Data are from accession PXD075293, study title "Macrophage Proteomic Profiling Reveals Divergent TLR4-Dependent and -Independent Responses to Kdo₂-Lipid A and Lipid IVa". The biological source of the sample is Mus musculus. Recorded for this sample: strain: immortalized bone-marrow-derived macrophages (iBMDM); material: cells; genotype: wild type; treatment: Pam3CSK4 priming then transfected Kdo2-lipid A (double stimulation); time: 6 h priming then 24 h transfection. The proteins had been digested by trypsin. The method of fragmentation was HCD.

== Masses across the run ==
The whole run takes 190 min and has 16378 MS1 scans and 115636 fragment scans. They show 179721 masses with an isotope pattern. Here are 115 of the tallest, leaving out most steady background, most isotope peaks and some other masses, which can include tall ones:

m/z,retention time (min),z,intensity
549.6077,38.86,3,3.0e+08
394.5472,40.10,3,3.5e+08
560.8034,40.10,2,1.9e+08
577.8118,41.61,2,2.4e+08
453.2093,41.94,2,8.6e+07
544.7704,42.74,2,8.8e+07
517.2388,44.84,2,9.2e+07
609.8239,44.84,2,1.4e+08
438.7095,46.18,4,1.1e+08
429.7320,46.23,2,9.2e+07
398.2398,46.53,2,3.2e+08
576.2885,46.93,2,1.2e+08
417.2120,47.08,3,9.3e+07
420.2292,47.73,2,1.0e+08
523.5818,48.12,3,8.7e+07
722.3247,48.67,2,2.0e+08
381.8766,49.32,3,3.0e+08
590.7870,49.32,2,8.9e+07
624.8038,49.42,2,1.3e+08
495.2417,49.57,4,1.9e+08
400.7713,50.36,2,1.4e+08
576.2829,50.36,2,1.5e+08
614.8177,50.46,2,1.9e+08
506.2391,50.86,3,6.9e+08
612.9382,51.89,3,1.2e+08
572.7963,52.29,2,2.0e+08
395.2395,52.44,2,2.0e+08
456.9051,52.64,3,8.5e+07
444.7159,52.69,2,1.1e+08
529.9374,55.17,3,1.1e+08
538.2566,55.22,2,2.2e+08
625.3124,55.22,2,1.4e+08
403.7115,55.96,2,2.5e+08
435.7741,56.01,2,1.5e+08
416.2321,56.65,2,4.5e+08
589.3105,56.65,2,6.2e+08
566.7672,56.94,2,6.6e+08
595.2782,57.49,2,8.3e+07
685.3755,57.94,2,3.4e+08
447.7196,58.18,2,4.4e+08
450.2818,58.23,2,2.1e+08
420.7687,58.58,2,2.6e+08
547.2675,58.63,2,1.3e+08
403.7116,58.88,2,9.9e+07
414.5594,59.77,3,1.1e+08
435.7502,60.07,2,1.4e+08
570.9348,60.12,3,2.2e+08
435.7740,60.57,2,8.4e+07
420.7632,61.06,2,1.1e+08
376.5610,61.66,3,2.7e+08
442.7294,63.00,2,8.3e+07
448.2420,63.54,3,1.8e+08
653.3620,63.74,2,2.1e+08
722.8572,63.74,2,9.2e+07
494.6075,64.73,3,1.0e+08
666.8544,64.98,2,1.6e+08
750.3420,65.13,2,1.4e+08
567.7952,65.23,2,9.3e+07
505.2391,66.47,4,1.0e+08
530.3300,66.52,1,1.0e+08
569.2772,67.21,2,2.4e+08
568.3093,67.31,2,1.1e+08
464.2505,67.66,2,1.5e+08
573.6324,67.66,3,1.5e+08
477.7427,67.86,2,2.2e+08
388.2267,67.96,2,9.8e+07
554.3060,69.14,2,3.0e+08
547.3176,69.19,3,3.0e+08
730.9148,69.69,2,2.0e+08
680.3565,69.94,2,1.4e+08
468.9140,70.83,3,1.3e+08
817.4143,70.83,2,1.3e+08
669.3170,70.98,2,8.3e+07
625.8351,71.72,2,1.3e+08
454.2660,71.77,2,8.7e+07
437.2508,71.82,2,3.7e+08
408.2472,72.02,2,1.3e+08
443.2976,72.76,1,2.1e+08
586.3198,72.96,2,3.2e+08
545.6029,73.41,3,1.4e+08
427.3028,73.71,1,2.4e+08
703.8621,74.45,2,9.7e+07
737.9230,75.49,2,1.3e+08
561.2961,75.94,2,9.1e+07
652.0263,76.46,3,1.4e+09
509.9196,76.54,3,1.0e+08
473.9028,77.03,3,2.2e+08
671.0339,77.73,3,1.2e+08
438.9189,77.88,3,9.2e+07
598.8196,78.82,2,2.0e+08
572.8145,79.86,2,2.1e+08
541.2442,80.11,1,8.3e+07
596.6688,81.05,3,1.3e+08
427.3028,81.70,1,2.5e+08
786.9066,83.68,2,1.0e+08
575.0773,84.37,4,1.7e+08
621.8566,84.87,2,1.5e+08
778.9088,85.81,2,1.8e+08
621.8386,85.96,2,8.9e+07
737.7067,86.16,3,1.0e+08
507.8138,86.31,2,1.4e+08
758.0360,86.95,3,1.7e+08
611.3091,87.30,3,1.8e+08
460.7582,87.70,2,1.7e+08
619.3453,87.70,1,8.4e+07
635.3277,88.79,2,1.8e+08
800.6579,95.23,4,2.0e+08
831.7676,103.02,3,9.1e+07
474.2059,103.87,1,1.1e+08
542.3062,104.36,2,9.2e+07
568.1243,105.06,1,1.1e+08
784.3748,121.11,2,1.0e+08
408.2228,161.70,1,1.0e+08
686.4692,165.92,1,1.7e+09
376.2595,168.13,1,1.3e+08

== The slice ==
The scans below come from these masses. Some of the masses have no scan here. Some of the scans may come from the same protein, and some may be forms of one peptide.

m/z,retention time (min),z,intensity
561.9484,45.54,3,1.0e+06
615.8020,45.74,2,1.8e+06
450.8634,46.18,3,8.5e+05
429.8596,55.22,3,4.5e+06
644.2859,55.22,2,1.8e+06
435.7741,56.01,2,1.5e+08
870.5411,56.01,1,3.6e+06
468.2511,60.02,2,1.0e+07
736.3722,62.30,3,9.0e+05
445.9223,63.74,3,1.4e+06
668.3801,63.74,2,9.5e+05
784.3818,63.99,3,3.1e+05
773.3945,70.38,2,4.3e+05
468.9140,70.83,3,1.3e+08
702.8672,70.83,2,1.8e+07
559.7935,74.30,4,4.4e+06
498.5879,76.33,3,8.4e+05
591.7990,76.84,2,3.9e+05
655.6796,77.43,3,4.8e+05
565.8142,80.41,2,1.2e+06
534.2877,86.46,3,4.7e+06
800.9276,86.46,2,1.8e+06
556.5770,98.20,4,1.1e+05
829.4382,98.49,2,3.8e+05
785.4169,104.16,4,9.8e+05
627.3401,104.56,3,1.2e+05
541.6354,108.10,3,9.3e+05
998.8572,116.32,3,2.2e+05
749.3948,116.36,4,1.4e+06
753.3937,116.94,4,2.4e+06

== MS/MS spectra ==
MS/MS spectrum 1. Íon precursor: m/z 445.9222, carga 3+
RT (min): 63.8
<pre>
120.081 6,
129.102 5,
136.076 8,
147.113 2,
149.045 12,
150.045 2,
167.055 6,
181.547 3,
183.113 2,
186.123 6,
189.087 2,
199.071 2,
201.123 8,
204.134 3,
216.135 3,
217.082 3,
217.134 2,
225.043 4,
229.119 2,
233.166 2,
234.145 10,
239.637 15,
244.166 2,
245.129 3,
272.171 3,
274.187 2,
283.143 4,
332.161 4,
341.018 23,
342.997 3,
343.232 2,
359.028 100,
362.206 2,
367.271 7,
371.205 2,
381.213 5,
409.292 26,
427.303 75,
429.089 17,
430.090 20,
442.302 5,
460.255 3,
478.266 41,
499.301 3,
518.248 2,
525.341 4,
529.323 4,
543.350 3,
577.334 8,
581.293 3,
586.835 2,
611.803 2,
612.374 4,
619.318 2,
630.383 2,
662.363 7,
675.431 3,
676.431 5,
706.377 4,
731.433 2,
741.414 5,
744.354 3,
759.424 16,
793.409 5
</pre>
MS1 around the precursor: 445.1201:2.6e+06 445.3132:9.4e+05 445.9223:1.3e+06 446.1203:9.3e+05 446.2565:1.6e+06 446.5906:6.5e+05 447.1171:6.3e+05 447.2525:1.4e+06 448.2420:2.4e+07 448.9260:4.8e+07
Candidates:
#1 KITVTSEVPFSK, probability 99%
Protein: Large ribosomal subunit protein eL22 (Rpl22, P67984)
Fragment ions: 478.27: y(4) | 759.42: b(7) | 239.64: y(4)^2 | 234.15: y(2) | 577.33: y(5) | 120.08: imm F | 381.21: y(3) | 129.10: y(1)-18 | 741.41: b(7)-18 | 442.30: b(4) | 793.41: y(7) | 706.38: y(6) | 612.37: b(6)-18 | 332.16: int PFS | 525.34: b(5)-18 | 543.35: b(5) | 216.14: y(2)-18 | 460.26: y(4)-18 | 630.38: b(6) | 343.23: b(3) | 731.43: a(7) | 147.11: y(1)

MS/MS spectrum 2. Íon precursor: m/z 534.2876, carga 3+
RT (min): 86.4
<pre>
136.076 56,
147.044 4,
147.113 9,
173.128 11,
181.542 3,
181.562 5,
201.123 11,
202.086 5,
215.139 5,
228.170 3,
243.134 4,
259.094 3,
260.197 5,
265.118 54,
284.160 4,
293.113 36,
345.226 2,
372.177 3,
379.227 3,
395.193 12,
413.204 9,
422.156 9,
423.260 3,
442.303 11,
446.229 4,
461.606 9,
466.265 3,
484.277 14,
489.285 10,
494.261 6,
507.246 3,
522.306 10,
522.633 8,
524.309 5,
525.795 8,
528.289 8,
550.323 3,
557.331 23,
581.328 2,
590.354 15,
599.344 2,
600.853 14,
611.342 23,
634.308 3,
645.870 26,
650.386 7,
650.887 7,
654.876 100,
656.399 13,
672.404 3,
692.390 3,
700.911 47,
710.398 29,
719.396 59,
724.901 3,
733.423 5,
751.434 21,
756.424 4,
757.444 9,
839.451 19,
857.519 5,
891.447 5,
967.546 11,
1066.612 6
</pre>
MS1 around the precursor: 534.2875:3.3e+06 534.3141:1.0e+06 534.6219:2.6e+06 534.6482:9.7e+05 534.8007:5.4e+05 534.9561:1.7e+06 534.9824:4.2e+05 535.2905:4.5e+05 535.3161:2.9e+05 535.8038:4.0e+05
Candidates:
#1 YEEIVKEVSTYIK, probability 99%
Protein: Elongation factor 1-alpha 1 (Eef1a1, P10126)
Fragment ions: 654.88: y(11)^2 | 719.40: y(12)^2 | 136.08: imm Y | 265.12: a(2) | 293.11: b(2) | 645.87: y(11)-18^2 | 611.34: y(5) | 839.45: y(7) | 590.35: y(10)^2 | 484.28: y(8)^2 | 967.55: y(8) | 147.11: y(1) | 422.16: b(3) | 528.29: precursor-18^3 | 1066.61: y(9) | 891.45: b(7) | 260.20: y(2) | 215.14: int EI-28 | 524.31: y(4) | 446.23: b(7)^2 | 243.13: int EI | 228.17: int VK | 423.26: y(3) | 372.18: int EEI | 259.09: int EE | 634.31: b(5)

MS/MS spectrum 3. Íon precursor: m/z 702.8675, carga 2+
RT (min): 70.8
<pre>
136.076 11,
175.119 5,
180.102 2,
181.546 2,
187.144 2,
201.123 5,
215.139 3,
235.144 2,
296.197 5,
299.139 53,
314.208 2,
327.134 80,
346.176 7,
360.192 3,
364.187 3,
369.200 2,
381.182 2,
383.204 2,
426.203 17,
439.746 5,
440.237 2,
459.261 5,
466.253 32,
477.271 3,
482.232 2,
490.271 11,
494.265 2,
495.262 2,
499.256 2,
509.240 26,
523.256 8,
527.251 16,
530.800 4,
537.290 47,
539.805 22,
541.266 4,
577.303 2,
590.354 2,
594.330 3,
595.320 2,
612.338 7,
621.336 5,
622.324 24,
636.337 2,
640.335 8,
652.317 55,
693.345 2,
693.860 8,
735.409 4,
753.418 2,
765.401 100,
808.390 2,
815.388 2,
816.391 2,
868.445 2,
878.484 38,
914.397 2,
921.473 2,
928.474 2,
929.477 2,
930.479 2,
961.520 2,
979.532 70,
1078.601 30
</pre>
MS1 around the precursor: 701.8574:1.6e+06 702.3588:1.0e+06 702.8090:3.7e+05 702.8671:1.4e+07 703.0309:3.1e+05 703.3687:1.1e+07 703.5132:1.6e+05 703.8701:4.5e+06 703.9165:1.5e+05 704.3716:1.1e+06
Candidates:
#1 YYVTIIDAPGHR, probability 99%
Protein: Elongation factor 1-alpha 1 (Eef1a1, P10126)
Fragment ions: 765.40: y(7) | 327.13: b(2) | 979.53: y(9) | 652.32: y(6) | 299.14: a(2) | 537.29: y(5) | 878.48: y(8) | 466.25: y(4) | 1078.60: y(10) | 509.24: b(4)-18 | 622.32: b(5)-18 | 539.81: y(10)^2 | 426.20: b(3) | 527.25: b(4) | 136.08: imm Y | 490.27: y(9)^2 | 640.34: b(5) | 693.86: precursor-18^2 | 612.34: a(5) | 346.18: int YVT-18 | 439.75: y(8)^2 | 296.20: int VTI-18 | 201.12: int VT | 175.12: y(1) | 621.34: y(11)^2 | 735.41: b(6)-18 | 530.80: y(10)-18^2 | 364.19: int YVT | 477.27: int YVTI | 215.14: int TI | 383.20: y(7)^2 | 499.26: a(4) | 753.42: b(6) | 868.45: b(7) | 187.14: int TI-28 | 921.47: b(8)-18 | 369.20: y(3) | 314.21: int VTI | 961.52: y(9)-18

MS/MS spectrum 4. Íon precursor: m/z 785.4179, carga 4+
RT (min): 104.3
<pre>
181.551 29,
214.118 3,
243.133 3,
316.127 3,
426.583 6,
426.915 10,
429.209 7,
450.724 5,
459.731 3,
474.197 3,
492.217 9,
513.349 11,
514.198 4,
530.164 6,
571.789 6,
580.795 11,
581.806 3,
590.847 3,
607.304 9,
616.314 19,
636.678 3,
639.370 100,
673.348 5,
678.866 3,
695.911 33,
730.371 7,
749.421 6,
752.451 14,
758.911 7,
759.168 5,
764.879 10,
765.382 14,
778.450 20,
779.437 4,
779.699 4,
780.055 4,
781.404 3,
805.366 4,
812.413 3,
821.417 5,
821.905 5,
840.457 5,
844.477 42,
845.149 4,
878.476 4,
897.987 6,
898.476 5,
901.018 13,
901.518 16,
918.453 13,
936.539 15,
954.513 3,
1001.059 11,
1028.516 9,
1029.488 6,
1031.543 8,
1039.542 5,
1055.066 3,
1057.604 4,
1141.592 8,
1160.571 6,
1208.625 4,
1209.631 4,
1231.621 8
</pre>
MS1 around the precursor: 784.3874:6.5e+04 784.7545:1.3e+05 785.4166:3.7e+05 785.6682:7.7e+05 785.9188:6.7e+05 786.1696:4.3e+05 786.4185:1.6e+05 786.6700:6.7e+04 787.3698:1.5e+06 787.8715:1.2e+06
Candidates: unassigned

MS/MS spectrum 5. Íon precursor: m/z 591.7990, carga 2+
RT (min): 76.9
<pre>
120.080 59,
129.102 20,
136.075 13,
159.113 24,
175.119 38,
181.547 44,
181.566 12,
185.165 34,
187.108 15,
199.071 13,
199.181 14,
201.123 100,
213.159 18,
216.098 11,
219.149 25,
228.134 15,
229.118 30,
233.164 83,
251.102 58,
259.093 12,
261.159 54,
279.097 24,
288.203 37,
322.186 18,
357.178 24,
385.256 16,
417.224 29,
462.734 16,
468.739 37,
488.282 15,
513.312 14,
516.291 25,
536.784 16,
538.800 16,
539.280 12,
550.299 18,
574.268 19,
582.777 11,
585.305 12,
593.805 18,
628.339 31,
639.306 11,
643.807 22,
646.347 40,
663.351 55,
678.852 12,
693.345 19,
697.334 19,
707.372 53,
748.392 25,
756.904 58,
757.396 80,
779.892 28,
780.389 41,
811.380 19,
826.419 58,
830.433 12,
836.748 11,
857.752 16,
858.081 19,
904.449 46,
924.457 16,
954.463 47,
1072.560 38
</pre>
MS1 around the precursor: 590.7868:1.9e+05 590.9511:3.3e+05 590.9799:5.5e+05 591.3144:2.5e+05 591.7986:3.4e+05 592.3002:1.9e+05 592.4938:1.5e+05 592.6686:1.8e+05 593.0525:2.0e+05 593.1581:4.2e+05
Candidates:
#1 DIQYFVNQR, probability 99%
Protein: Proline-serine-threonine phosphatase-interacting protein 2 (Pstpip2, Q99M15)
Fragment ions: 201.12: a(2) | 120.08: imm F | 826.42: y(6) | 663.35: y(5) | 954.46: y(7) | 175.12: y(1) | 229.12: b(2) | 417.22: y(3) | 516.29: y(4) | 357.18: b(3) | 136.08: imm Y

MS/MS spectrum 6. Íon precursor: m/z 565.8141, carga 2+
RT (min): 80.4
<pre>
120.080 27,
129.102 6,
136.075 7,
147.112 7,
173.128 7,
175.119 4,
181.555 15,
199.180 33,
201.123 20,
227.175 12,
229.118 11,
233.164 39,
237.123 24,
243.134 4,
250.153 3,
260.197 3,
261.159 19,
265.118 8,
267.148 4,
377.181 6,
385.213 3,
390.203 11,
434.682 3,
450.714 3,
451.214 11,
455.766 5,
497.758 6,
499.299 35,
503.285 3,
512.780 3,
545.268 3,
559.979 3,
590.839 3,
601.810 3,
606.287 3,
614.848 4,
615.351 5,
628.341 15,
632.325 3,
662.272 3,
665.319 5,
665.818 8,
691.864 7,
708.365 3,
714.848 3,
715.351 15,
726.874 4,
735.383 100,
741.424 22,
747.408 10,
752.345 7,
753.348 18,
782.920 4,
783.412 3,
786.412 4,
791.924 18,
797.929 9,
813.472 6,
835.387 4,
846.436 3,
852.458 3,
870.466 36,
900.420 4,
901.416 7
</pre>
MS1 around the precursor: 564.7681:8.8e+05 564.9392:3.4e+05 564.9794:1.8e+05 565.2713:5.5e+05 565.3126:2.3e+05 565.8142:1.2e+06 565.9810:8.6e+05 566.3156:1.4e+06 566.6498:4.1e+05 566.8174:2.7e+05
Candidates:
#1 FLELEPQVR, probability 98%
Protein: COP9 signalosome complex subunit 1 (Gps1, Q99LD4)
Fragment ions: 233.16: a(2) | 870.47: y(7) | 499.30: y(4) | 120.08: imm F | 741.42: y(6) | 261.16: b(2) | 628.34: y(5) | 390.20: b(3) | 175.12: y(1) | 632.33: b(5) | 503.29: b(4) | 250.15: y(4)^2 | 852.46: y(7)-18

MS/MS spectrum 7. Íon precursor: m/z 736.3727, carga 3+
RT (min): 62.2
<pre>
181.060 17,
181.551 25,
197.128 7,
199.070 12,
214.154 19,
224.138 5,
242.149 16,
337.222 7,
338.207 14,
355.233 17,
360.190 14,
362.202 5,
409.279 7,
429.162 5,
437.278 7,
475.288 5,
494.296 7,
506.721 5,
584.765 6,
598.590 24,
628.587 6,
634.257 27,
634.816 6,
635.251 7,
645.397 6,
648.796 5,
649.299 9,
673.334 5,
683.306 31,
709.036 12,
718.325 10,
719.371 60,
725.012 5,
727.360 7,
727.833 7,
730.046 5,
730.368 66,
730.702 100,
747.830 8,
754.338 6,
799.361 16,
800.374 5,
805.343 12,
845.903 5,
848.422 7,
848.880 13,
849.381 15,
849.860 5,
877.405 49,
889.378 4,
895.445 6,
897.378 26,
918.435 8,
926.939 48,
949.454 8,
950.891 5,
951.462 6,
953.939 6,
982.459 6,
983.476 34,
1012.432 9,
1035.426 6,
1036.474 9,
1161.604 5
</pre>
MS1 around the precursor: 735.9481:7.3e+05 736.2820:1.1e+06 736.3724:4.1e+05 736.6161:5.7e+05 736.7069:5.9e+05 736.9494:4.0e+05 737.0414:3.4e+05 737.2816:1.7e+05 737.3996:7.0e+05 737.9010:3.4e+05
Candidates:
#1 QLIVGVNK(cam)M(ox)DSTEPPYSQK, probability 50%
#2 QLIVGVNKM(ox)D(cam)STEPPYSQK, probability 20%
Protein: Elongation factor 1-alpha 1 (Eef1a1, P10126), if the peptide is right
Fragment ions, assuming the first: 730.70: precursor-17^3 | 730.37: precursor-18^3 | 719.37: y(6) | 877.41: y(15)^2 | 926.94: y(16)^2 | 983.48: y(17)^2 | 214.15: a(2) | 355.23: b(3) | 242.15: b(2) | 799.36: y(13)^2 | 338.21: b(3)-17 | 360.19: y(6)^2 | 918.44: y(16)-17^2 | 949.45: y(8) | 494.30: b(5)-17 | 848.42: y(7) | 437.28: b(4)-17 | 337.22: b(3)-18 | 224.14: b(2)-18 | 362.20: y(3)

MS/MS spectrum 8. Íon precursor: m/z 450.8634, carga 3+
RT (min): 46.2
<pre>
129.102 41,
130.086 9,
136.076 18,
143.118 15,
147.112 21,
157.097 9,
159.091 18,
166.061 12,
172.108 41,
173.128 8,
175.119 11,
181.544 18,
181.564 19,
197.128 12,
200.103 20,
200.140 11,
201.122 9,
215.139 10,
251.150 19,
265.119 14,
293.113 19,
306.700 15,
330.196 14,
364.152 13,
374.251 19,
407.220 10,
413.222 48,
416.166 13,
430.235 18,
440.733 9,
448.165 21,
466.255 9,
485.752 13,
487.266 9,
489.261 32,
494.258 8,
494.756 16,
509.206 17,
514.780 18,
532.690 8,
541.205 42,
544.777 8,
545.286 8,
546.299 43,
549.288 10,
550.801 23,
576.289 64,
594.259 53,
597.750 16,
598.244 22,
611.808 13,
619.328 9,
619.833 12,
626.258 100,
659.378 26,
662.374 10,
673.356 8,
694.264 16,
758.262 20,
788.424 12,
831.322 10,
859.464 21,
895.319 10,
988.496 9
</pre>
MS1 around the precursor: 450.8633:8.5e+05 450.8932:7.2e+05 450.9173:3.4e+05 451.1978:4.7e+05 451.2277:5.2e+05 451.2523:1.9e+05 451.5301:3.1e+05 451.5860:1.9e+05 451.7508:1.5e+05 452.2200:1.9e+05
Candidates:
#1 VGIWHC(cam)GSC(cam)M(ox)K, probability 99%
Protein: Large ribosomal subunit protein eL43 (Rpl37a, P61514)
Fragment ions: 626.26: y(10)^2 | 594.26: y(10)-64^2 | 541.21: y(4) | 129.10: a(2) | 147.11: y(1) | 448.17: y(7)^2 | 758.26: y(6) | 159.09: imm W | 694.26: y(6)-64 | 597.75: y(9)^2 | 416.17: y(7)-64^2 | 831.32: y(7)-64 | 895.32: y(7) | 130.09: y(1)-17 | 157.10: b(2) | 532.69: y(8)-17^2

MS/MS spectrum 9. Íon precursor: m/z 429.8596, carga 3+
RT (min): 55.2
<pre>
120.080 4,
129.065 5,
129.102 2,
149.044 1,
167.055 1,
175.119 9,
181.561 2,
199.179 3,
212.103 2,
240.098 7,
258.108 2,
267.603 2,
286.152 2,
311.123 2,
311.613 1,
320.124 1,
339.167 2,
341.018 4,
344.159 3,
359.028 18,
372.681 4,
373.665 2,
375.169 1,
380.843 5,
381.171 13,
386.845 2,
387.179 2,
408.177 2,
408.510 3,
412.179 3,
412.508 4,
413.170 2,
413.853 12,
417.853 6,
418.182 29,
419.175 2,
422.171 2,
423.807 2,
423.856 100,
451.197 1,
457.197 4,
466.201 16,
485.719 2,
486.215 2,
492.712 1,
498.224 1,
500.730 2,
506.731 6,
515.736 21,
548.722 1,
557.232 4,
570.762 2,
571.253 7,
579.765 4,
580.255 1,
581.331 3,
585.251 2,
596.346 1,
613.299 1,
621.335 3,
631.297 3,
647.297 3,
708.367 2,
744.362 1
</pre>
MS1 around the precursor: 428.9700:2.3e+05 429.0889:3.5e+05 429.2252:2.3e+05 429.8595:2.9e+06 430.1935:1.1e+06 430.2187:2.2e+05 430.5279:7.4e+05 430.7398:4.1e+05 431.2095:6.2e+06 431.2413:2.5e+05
Candidates:
#1 QM(ox)QSSFTASER, probability 85%
Protein: Kinectin (Ktn1, Q61595)
Fragment ions: 423.86: precursor-18^3 | 175.12: y(1) | 571.25: y(10)-18^2 | 506.73: y(9)^2 | 120.08: imm F | 286.15: y(2)-18 | 212.10: b(2)-64 | 498.22: y(9)-17^2 | 580.26: y(10)^2

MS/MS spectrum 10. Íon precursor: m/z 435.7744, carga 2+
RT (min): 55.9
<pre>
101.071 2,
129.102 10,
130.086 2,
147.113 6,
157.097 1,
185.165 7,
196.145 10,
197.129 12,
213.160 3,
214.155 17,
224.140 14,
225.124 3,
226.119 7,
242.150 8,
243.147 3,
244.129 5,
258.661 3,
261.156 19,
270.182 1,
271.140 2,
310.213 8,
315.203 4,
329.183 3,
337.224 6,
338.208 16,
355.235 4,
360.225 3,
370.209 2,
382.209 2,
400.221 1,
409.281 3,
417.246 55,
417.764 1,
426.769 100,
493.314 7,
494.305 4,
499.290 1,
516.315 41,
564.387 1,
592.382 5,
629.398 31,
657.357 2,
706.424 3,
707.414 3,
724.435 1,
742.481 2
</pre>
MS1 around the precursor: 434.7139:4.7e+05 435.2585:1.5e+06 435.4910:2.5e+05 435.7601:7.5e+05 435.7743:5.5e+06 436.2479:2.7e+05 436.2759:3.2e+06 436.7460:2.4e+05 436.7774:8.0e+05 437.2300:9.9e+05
Candidates:
#1 QLIVGVNK, probability 98%
Protein: Elongation factor 1-alpha 1 (Eef1a1, P10126) (or a close relative)
Fragment ions: 426.77: precursor-18^2 | 417.25: y(4) | 516.32: y(5) | 629.40: y(6) | 261.16: y(2) | 214.16: a(2) | 338.21: b(3)-17 | 224.14: b(2)-18 | 129.10: y(1)-18 | 242.15: b(2) | 493.31: b(5)-18 | 185.17: int IV-28 | 337.22: b(3)-18 | 147.11: y(1) | 592.38: b(6)-18 | 244.13: y(2)-17 | 355.24: b(3) | 315.20: y(6)^2 | 213.16: int IV | 360.23: y(3) | 707.41: b(7)-17 | 706.42: b(7)-18 | 225.12: b(2)-17 | 258.66: y(5)^2 | 243.15: y(2)-18 | 742.48: y(7) | 130.09: y(1)-17 | 101.07: a(1) | 271.14: int GVN | 370.21: int VGVN | 499.29: y(5)-17 | 400.22: y(4)-17 | 157.10: int VG | 270.18: int IVG | 724.44: b(7)

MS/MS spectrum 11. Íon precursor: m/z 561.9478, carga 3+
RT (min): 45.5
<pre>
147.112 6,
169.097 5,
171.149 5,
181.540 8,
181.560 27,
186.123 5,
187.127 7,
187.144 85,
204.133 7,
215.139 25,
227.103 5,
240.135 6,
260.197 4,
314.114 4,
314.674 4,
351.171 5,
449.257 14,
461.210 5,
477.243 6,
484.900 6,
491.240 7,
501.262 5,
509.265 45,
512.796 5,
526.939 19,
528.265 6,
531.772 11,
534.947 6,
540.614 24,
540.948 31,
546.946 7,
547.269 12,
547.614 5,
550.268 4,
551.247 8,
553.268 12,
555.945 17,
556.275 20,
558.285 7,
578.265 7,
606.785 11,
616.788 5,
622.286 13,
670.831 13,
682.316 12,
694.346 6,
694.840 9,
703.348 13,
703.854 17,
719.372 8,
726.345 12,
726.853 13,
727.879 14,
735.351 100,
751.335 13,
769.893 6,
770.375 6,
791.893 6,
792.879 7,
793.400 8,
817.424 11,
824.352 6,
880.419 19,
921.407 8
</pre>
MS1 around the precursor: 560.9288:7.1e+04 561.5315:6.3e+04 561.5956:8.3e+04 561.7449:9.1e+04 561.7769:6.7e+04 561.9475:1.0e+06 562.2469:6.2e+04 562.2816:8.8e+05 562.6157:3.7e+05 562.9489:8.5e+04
Candidates:
#1 TIEKFEK(cam)EAAEM(ox)GK, probability 40%
#2 TIEK(cam)FEKEAAEM(ox)GK, probability 20%
#3 TIEKFE(cam)KEAAEM(ox)GK, probability 15%
Protein: Elongation factor 1-alpha 1 (Eef1a1, P10126) (or a close relative), if the peptide is right
Fragment ions, assuming the first: 735.35: y(12)^2 | 187.14: a(2) | 540.95: precursor-64^3 13C | 215.14: b(2) | 540.61: precursor-64^3 | 556.28: precursor-17^3 | 703.85: y(12)-64^2 13C | 555.95: precursor-18^3 | 622.29: y(6) | 703.35: y(12)-64^2 | 726.85: y(12)-18^2 13C | 670.83: y(11)^2 | 751.34: y(7) | 726.35: y(12)-18^2 | 606.79: y(10)^2 | 531.77: b(8)^2 | 551.25: y(5) | 204.13: y(2) | 558.29: b(9)-18^2 | 791.89: y(13)^2 | 528.27: y(13)^3 | 147.11: y(1) | 186.12: y(2)-18 | 351.17: y(3)

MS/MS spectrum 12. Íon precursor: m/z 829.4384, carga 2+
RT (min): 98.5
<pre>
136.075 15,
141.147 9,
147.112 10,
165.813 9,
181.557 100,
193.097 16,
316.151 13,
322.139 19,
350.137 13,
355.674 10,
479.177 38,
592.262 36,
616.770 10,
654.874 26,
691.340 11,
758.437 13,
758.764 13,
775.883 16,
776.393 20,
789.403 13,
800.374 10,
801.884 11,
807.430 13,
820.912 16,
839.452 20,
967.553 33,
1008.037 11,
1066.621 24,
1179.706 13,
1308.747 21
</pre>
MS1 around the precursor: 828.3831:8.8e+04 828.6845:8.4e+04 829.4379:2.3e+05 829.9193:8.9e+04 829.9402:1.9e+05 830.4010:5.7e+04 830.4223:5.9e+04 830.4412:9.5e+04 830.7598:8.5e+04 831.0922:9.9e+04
Against scan 2, this peptide measures about 57.02 Da heavier. The peaks in common include that scan's y(1), y(7), y(8), y(9) and y(11)^2. Shifted by that mass: scan 2's b(2) to 350.14, b(3) to 479.18, b(5) to 691.34.
Candidates:
#1 (cam)-YEEIVKEVSTYIK, probability 65%
#2 YE(cam)EIVKEVSTYIK, probability 10%
Protein: Elongation factor 1-alpha 1 (Eef1a1, P10126), if the peptide is right
Fragment ions, assuming the first: 479.18: b(3) | 592.26: b(4) | 967.55: y(8) | 654.87: y(11)^2 | 1066.62: y(9) | 1308.75: y(11) | 839.45: y(7) | 322.14: a(2) | 820.91: precursor-17^2 | 193.10: a(1) | 136.08: imm Y | 1179.71: y(10) | 316.15: int EVS | 350.14: b(2) | 691.34: b(5) | 147.11: y(1)

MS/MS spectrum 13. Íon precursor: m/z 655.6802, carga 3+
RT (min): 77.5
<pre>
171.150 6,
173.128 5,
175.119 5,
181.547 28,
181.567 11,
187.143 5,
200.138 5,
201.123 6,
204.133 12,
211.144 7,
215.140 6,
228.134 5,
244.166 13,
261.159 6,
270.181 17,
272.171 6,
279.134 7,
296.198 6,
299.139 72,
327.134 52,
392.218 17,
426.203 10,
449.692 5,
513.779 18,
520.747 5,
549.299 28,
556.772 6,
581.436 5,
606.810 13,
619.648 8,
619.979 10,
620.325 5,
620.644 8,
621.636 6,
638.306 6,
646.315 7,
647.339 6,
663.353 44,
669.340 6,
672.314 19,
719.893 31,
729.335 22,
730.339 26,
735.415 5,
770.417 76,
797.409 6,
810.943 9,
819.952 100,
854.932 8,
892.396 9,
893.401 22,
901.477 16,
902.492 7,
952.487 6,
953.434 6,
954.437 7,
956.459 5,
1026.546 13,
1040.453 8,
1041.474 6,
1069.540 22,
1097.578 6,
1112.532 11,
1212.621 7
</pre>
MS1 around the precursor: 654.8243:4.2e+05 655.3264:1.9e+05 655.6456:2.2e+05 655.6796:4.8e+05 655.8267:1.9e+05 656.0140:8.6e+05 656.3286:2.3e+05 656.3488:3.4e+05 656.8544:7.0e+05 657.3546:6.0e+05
Relative to scan 3, this peptide measures about 560.30 Da heavier. Shared peaks include that scan's b(2) and b(3). Moved by the same mass, divided by the ion's charge: scan 3's y(1) to 735.42 (y(5) here), y(4) to 1026.55 (y(8) here), y(5) to 1097.58 (y(9) here), y(6) to 1212.62 (y(10) here), y(7)^2 to 663.35 (y(11)^2 here).
Candidates:
#1 YYVTIIDAPGHRDFIK(cam), probability 60%
#2 YYVTIIDAPGHRD(cam)FIK, probability 10%
Protein: Elongation factor 1-alpha 1 (Eef1a1, P10126), if the peptide is right
Fragment ions, assuming the first: 819.95: y(14)^2 | 770.42: y(13)^2 | 299.14: a(2) | 327.13: b(2) | 663.35: y(11)^2 | 719.89: y(12)^2 | 549.30: y(9)^2 | 513.78: y(8)^2 | 901.48: y(15)^2 | 1026.55: y(8) | 606.81: y(10)^2 | 204.13: y(1) | 426.20: b(3) | 810.94: y(14)-18^2 | 1212.62: y(10) | 261.16: int FI | 201.12: int VT | 1097.58: y(9) | 215.14: int TI | 735.42: y(5) | 187.14: int TI-28 | 173.13: int VT-28

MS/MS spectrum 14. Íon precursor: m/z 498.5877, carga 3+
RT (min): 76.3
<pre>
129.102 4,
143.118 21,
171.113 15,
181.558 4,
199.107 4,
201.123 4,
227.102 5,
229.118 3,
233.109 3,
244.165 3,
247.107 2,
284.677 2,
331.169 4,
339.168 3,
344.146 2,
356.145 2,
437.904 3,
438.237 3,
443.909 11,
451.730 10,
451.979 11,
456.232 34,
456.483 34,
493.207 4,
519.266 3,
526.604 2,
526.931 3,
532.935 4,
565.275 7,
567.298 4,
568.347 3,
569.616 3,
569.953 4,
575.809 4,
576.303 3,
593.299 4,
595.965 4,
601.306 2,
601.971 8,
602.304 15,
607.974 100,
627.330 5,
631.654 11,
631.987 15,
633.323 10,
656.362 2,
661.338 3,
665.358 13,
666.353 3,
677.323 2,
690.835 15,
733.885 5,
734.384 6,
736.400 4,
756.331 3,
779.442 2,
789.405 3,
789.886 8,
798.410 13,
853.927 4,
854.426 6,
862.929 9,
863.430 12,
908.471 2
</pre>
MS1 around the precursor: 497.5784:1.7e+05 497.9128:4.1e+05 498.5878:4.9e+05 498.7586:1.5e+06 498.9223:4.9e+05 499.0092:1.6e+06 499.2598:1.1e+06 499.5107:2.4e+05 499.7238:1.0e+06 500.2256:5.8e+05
Candidates:
#1 LDDIEEFESIRK, probability 90%
Protein: Anaphase-promoting complex subunit CDC26 (Cdc26, Q99JP4)
Fragment ions: 690.84: y(11)^2 | 633.32: y(10)^2 | 201.12: a(2) | 567.30: y(9)-17^2 | 129.10: y(1)-18 | 575.81: y(9)^2 | 519.27: y(8)^2 | 229.12: b(2) | 779.44: y(6) | 344.15: b(3)

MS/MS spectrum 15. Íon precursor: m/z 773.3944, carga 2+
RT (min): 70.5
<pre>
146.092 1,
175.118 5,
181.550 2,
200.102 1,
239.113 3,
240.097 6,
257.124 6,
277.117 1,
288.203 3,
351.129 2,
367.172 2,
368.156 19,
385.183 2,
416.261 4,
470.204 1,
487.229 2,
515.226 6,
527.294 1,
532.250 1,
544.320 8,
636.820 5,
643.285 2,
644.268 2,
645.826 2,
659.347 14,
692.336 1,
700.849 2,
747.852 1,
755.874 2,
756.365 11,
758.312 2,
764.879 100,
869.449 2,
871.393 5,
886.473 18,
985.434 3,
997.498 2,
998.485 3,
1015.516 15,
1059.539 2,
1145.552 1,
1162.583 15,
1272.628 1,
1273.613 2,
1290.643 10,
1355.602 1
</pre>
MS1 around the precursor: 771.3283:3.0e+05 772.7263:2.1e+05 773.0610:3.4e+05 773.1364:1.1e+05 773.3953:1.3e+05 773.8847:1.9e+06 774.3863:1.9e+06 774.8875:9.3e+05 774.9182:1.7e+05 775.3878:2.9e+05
Candidates:
#1 LRQENKDMENLR, probability 90%
Protein: Kinectin (Ktn1, Q61595)
Fragment ions: 764.88: precursor-17^2 | 1015.52: b(8) | 175.12: y(1) | 288.20: y(2) | 998.49: b(8)-17 | 997.50: b(8)-18 | 527.29: b(4)
Probably co-isolated: QQQFENLDQQLR, charge 2, m/z 773.89; its peaks: 257.12: b(2) | 385.18: b(3) | 416.26: y(3) | 532.25: b(4) | 544.32: y(4) | 659.35: y(5) | 886.47: y(7) | 1162.58: y(9) | 1290.64: y(10)

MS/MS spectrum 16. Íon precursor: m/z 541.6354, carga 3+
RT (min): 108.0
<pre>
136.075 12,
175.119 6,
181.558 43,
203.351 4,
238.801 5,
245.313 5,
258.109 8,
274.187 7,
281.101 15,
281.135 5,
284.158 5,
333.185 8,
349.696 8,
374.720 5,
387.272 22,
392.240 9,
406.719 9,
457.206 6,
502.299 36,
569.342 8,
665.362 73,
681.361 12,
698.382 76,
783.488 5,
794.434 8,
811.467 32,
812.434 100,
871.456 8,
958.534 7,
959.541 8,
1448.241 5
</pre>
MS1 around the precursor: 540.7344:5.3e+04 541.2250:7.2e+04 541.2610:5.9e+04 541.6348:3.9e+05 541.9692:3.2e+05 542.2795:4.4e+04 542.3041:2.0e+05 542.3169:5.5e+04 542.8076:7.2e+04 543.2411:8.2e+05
Candidates:
#1 KINVNEIFYDLVR, probability 99%
Protein: Ras-related protein Rap-1b (Rap1b, Q99JI6) (or a close relative)
Fragment ions: 812.43: y(6) | 698.38: b(6) | 665.36: y(5) | 502.30: y(4) | 811.47: b(7) | 387.27: y(3) | 136.08: imm Y | 681.36: b(6)-17 | 406.72: y(6)^2 | 333.19: y(5)^2 | 959.54: b(8) 13C | 569.34: b(5) | 794.43: b(7)-17 | 349.70: b(6)^2 | 958.53: b(8) | 274.19: y(2) | 175.12: y(1) | 457.21: int NVNE

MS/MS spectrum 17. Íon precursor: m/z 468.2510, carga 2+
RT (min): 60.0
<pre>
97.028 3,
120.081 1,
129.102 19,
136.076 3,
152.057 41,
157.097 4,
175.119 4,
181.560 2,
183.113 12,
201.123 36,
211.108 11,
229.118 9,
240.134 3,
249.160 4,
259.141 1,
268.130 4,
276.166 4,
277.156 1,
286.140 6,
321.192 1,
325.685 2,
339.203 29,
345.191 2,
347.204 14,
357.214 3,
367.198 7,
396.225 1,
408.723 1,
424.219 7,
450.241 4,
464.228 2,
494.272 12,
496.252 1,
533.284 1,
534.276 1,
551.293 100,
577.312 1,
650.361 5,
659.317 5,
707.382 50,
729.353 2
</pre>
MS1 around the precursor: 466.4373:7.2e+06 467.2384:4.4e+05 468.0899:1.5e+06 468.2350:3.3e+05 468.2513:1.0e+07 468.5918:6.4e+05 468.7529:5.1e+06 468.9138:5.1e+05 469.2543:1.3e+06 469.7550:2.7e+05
Candidates:
#1 EVGVGFATR, probability 99%
Protein: Fatty acid-binding protein, adipocyte (Fabp4, P04117)
Fragment ions: 551.29: y(5) | 707.38: y(7) | 201.12: a(2) | 129.10: int VG-28 | 347.20: y(3) | 494.27: y(4) | 211.11: b(2)-18 | 229.12: b(2) | 367.20: b(4)-18 | 424.22: b(5)-18 | 286.14: b(3) | 650.36: y(6) | 276.17: y(2) | 268.13: b(3)-18 | 157.10: int VG | 175.12: y(1) | 345.19: y(7)-18^2 | 325.69: y(6)^2 | 259.14: y(2)-17 | 533.28: y(5)-18 | 120.08: imm F

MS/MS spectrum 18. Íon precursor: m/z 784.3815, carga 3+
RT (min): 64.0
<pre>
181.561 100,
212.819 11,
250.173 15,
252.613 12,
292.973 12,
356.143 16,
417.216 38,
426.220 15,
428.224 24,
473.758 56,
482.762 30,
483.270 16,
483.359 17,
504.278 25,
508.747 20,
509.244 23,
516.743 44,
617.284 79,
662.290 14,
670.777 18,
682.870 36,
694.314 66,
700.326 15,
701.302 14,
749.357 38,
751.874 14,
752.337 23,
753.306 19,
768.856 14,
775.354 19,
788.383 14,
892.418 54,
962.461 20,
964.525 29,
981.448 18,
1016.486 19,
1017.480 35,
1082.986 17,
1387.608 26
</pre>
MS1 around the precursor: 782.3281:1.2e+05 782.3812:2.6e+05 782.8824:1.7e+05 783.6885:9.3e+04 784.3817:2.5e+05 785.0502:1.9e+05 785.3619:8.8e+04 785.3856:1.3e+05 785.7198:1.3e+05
Candidates:
#1 RVGDPPQTLPEEPM(ox)EVQGAER, probability 90%
Protein: Large proline-rich protein BAG6 (Bag6, Q9Z1R2)
Fragment ions: 694.31: y(12)^2 | 473.76: b(9)-18^2 | 516.74: y(9)^2 | 417.22: b(8)-18^2 | 482.76: b(9)^2 | 964.53: b(9) | 1387.61: y(12) | 428.22: b(4) | 962.46: y(17)^2 | 356.14: int PEE | 426.22: b(8)^2 | 788.38: y(7)

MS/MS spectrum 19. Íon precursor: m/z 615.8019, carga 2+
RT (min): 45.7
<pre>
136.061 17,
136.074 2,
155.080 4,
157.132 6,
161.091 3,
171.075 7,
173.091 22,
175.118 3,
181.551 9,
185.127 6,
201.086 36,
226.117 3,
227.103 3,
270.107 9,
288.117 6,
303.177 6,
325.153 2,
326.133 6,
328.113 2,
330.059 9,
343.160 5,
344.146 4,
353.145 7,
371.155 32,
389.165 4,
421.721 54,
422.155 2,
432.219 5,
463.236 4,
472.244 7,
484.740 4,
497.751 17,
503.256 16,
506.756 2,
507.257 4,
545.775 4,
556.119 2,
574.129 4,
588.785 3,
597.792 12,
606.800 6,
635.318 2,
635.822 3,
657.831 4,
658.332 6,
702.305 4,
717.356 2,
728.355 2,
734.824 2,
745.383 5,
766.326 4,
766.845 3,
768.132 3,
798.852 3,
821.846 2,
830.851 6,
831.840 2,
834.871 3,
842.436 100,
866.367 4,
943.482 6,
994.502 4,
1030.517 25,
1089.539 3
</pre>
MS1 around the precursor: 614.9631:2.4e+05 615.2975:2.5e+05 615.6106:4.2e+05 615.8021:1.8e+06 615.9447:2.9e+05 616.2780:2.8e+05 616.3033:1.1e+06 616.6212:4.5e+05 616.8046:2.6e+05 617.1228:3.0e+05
Candidates:
#1 AESTPEIAEQR, probability 99%
Protein: COP9 signalosome complex subunit 1 (Gps1, Q99LD4)
Fragment ions: 842.44: y(7) | 421.72: y(7)^2 | 201.09: b(2) | 371.16: b(4)-18 | 1030.52: y(9) | 173.09: a(2) | 503.26: y(4) | 270.11: b(3)-18 | 472.24: y(8)^2 | 606.80: precursor-18^2 | 943.48: y(8) | 185.13: int IA | 303.18: y(2) | 157.13: int IA-28 | 288.12: b(3) | 432.22: y(3) | 745.38: y(6) | 463.24: y(8)-18^2 | 389.17: b(4) | 175.12: y(1) | 227.10: int PE | 506.76: y(9)-18^2

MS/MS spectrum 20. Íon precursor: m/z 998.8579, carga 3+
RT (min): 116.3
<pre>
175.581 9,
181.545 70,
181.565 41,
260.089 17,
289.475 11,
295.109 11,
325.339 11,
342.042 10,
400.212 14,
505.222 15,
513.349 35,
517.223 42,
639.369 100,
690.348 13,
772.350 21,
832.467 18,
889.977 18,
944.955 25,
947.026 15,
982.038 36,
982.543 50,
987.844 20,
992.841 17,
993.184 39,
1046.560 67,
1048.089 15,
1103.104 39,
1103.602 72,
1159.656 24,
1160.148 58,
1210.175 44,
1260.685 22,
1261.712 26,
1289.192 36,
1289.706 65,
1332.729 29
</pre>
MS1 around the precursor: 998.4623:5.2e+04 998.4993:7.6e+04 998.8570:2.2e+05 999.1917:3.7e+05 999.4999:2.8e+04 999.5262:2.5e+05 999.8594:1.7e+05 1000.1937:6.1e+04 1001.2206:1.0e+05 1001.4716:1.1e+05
Candidates:
#1 DGSASGTTLLEALDC(cam)ILPPTRPTDKPLR, probability 90%
Protein: Elongation factor 1-alpha 1 (Eef1a1, P10126)
Fragment ions: 639.37: y(11)^2 | 1103.60: y(19)^2 13C | 1046.56: y(18)^2 | 1160.15: y(20)^2 13C | 982.54: y(17)^2 13C | 1210.18: y(21)^2 | 1103.10: y(19)^2 | 993.18: precursor-17^3 | 982.04: y(17)^2 | 1289.19: y(23)^2 | 513.35: y(4) | 1332.73: y(24)^2 | 1159.66: y(20)^2 | 1260.69: y(22)^2 | 772.35: b(9)-18 | 832.47: y(14)^2 | 889.98: y(15)^2 | 992.84: precursor-18^3 | 260.09: b(3)

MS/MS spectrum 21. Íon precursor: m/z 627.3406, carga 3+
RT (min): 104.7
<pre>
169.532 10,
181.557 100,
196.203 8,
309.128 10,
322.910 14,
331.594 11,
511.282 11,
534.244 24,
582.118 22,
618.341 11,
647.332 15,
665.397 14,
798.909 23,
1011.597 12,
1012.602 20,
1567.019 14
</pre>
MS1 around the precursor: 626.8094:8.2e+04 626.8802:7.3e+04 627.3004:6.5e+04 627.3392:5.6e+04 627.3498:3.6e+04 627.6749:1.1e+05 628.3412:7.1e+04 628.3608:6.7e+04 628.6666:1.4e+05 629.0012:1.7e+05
Candidates: no confident match

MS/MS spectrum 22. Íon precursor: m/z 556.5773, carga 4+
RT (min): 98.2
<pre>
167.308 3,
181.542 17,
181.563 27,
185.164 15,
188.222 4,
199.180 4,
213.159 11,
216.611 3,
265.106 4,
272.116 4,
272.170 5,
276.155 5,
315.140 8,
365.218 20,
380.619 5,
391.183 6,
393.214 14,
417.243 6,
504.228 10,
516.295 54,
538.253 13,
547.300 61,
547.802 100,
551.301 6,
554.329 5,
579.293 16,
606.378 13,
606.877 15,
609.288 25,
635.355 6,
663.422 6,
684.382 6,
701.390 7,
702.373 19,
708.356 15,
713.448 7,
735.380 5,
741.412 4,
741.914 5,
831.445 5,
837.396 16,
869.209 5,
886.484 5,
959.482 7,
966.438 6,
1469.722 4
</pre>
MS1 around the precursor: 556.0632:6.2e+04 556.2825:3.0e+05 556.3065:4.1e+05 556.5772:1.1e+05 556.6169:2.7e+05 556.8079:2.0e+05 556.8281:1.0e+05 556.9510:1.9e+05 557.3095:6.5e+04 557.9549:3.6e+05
Candidates:
#1 EHALLAYTLGVK(cam)QLIVGVNK, probability 35%
Protein: Elongation factor 1-alpha 1 (Eef1a1, P10126) (or a close relative), if the peptide is right
Fragment ions: 606.88: y(11)^2 13C | 606.38: y(11)^2 | 713.45: y(13)^2 | 635.36: b(6) | 417.24: y(4) | 741.91: b(13)^2 13C | 741.41: b(13)^2

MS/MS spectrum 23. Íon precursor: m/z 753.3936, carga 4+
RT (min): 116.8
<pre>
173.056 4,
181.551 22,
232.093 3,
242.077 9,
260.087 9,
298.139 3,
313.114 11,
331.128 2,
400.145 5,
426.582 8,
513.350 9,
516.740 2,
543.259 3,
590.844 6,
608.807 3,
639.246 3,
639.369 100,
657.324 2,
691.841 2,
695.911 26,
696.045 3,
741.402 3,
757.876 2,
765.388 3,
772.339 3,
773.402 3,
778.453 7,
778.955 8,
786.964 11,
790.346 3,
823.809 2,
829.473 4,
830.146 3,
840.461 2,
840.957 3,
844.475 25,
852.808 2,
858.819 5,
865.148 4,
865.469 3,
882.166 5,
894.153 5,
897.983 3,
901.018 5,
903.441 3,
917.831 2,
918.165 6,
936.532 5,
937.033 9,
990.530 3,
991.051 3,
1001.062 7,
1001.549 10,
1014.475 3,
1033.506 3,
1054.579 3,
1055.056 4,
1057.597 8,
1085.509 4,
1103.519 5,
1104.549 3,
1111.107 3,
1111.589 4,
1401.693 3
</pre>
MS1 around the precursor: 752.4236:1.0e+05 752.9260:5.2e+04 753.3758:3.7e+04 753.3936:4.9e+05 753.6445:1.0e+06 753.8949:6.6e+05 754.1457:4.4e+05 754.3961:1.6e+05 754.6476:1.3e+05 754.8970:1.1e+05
Candidates: not identified

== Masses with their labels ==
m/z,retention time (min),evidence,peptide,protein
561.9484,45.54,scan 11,TIEKFEK(cam)EAAEM(ox)GK (only a guess),"Eef1a1 (or a close relative), if the peptide is right"
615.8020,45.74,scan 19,AESTPEIAEQR,Gps1
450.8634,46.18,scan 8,VGIWHC(cam)GSC(cam)M(ox)K,Rpl37a
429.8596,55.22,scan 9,QM(ox)QSSFTASER,Ktn1
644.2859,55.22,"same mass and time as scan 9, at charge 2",QM(ox)QSSFTASER,Ktn1
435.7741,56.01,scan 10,QLIVGVNK,Eef1a1 (or a close relative)
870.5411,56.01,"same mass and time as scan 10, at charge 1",QLIVGVNK,Eef1a1 (or a close relative)
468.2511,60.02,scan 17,EVGVGFATR,Fabp4
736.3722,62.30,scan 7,QLIVGVNK(cam)M(ox)DSTEPPYSQK (uncertain),"Eef1a1, if the peptide is right"
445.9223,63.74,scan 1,KITVTSEVPFSK,Rpl22
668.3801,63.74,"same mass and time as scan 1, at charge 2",KITVTSEVPFSK,Rpl22
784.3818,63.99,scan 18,RVGDPPQTLPEEPM(ox)EVQGAER,Bag6
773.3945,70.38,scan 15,LRQENKDMENLR,Ktn1
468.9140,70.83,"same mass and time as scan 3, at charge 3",YYVTIIDAPGHR,Eef1a1
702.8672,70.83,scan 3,YYVTIIDAPGHR,Eef1a1
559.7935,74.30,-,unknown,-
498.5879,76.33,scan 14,LDDIEEFESIRK,Cdc26
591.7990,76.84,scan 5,DIQYFVNQR,Pstpip2
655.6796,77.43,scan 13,YYVTIIDAPGHRDFIK(cam) (uncertain),"Eef1a1, if the peptide is right"
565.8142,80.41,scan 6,FLELEPQVR,Gps1
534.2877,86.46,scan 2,YEEIVKEVSTYIK,Eef1a1
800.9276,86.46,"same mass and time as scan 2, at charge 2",YEEIVKEVSTYIK,Eef1a1
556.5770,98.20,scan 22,EHALLAYTLGVK(cam)QLIVGVNK (only a guess),"Eef1a1 (or a close relative), if the peptide is right"
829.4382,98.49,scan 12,(cam)-YEEIVKEVSTYIK (uncertain),"Eef1a1, if the peptide is right"
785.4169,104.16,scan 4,unknown,-
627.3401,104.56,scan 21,unknown,-
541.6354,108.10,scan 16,KINVNEIFYDLVR,Rap1b (or a close relative)
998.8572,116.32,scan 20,DGSASGTTLLEALDC(cam)ILPPTRPTDKPLR,Eef1a1
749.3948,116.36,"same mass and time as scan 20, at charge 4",DGSASGTTLLEALDC(cam)ILPPTRPTDKPLR,Eef1a1
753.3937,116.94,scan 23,unknown,-

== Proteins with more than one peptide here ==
- Scans 2, 3, 10 and 20: 4 peptides of Elongation factor 1-alpha 1 (Eef1a1, P10126). These scans cover residues 85-96, 147-154, 167-179 and 220-247 of its 462 residues. 1 of the peptides could also come from a close relative. Scans 7, 11, 12, 13 and 22 may belong here too.
- Scans 6 and 19: 2 peptides of COP9 signalosome complex subunit 1 (Gps1, Q99LD4). These scans cover residues 205-215 and 299-307 of its 471 residues.
- Scans 9 and 15: 2 peptides of Kinectin (Ktn1, Q61595). These scans cover residues 1153-1163 and 1168-1179 of its 1327 residues.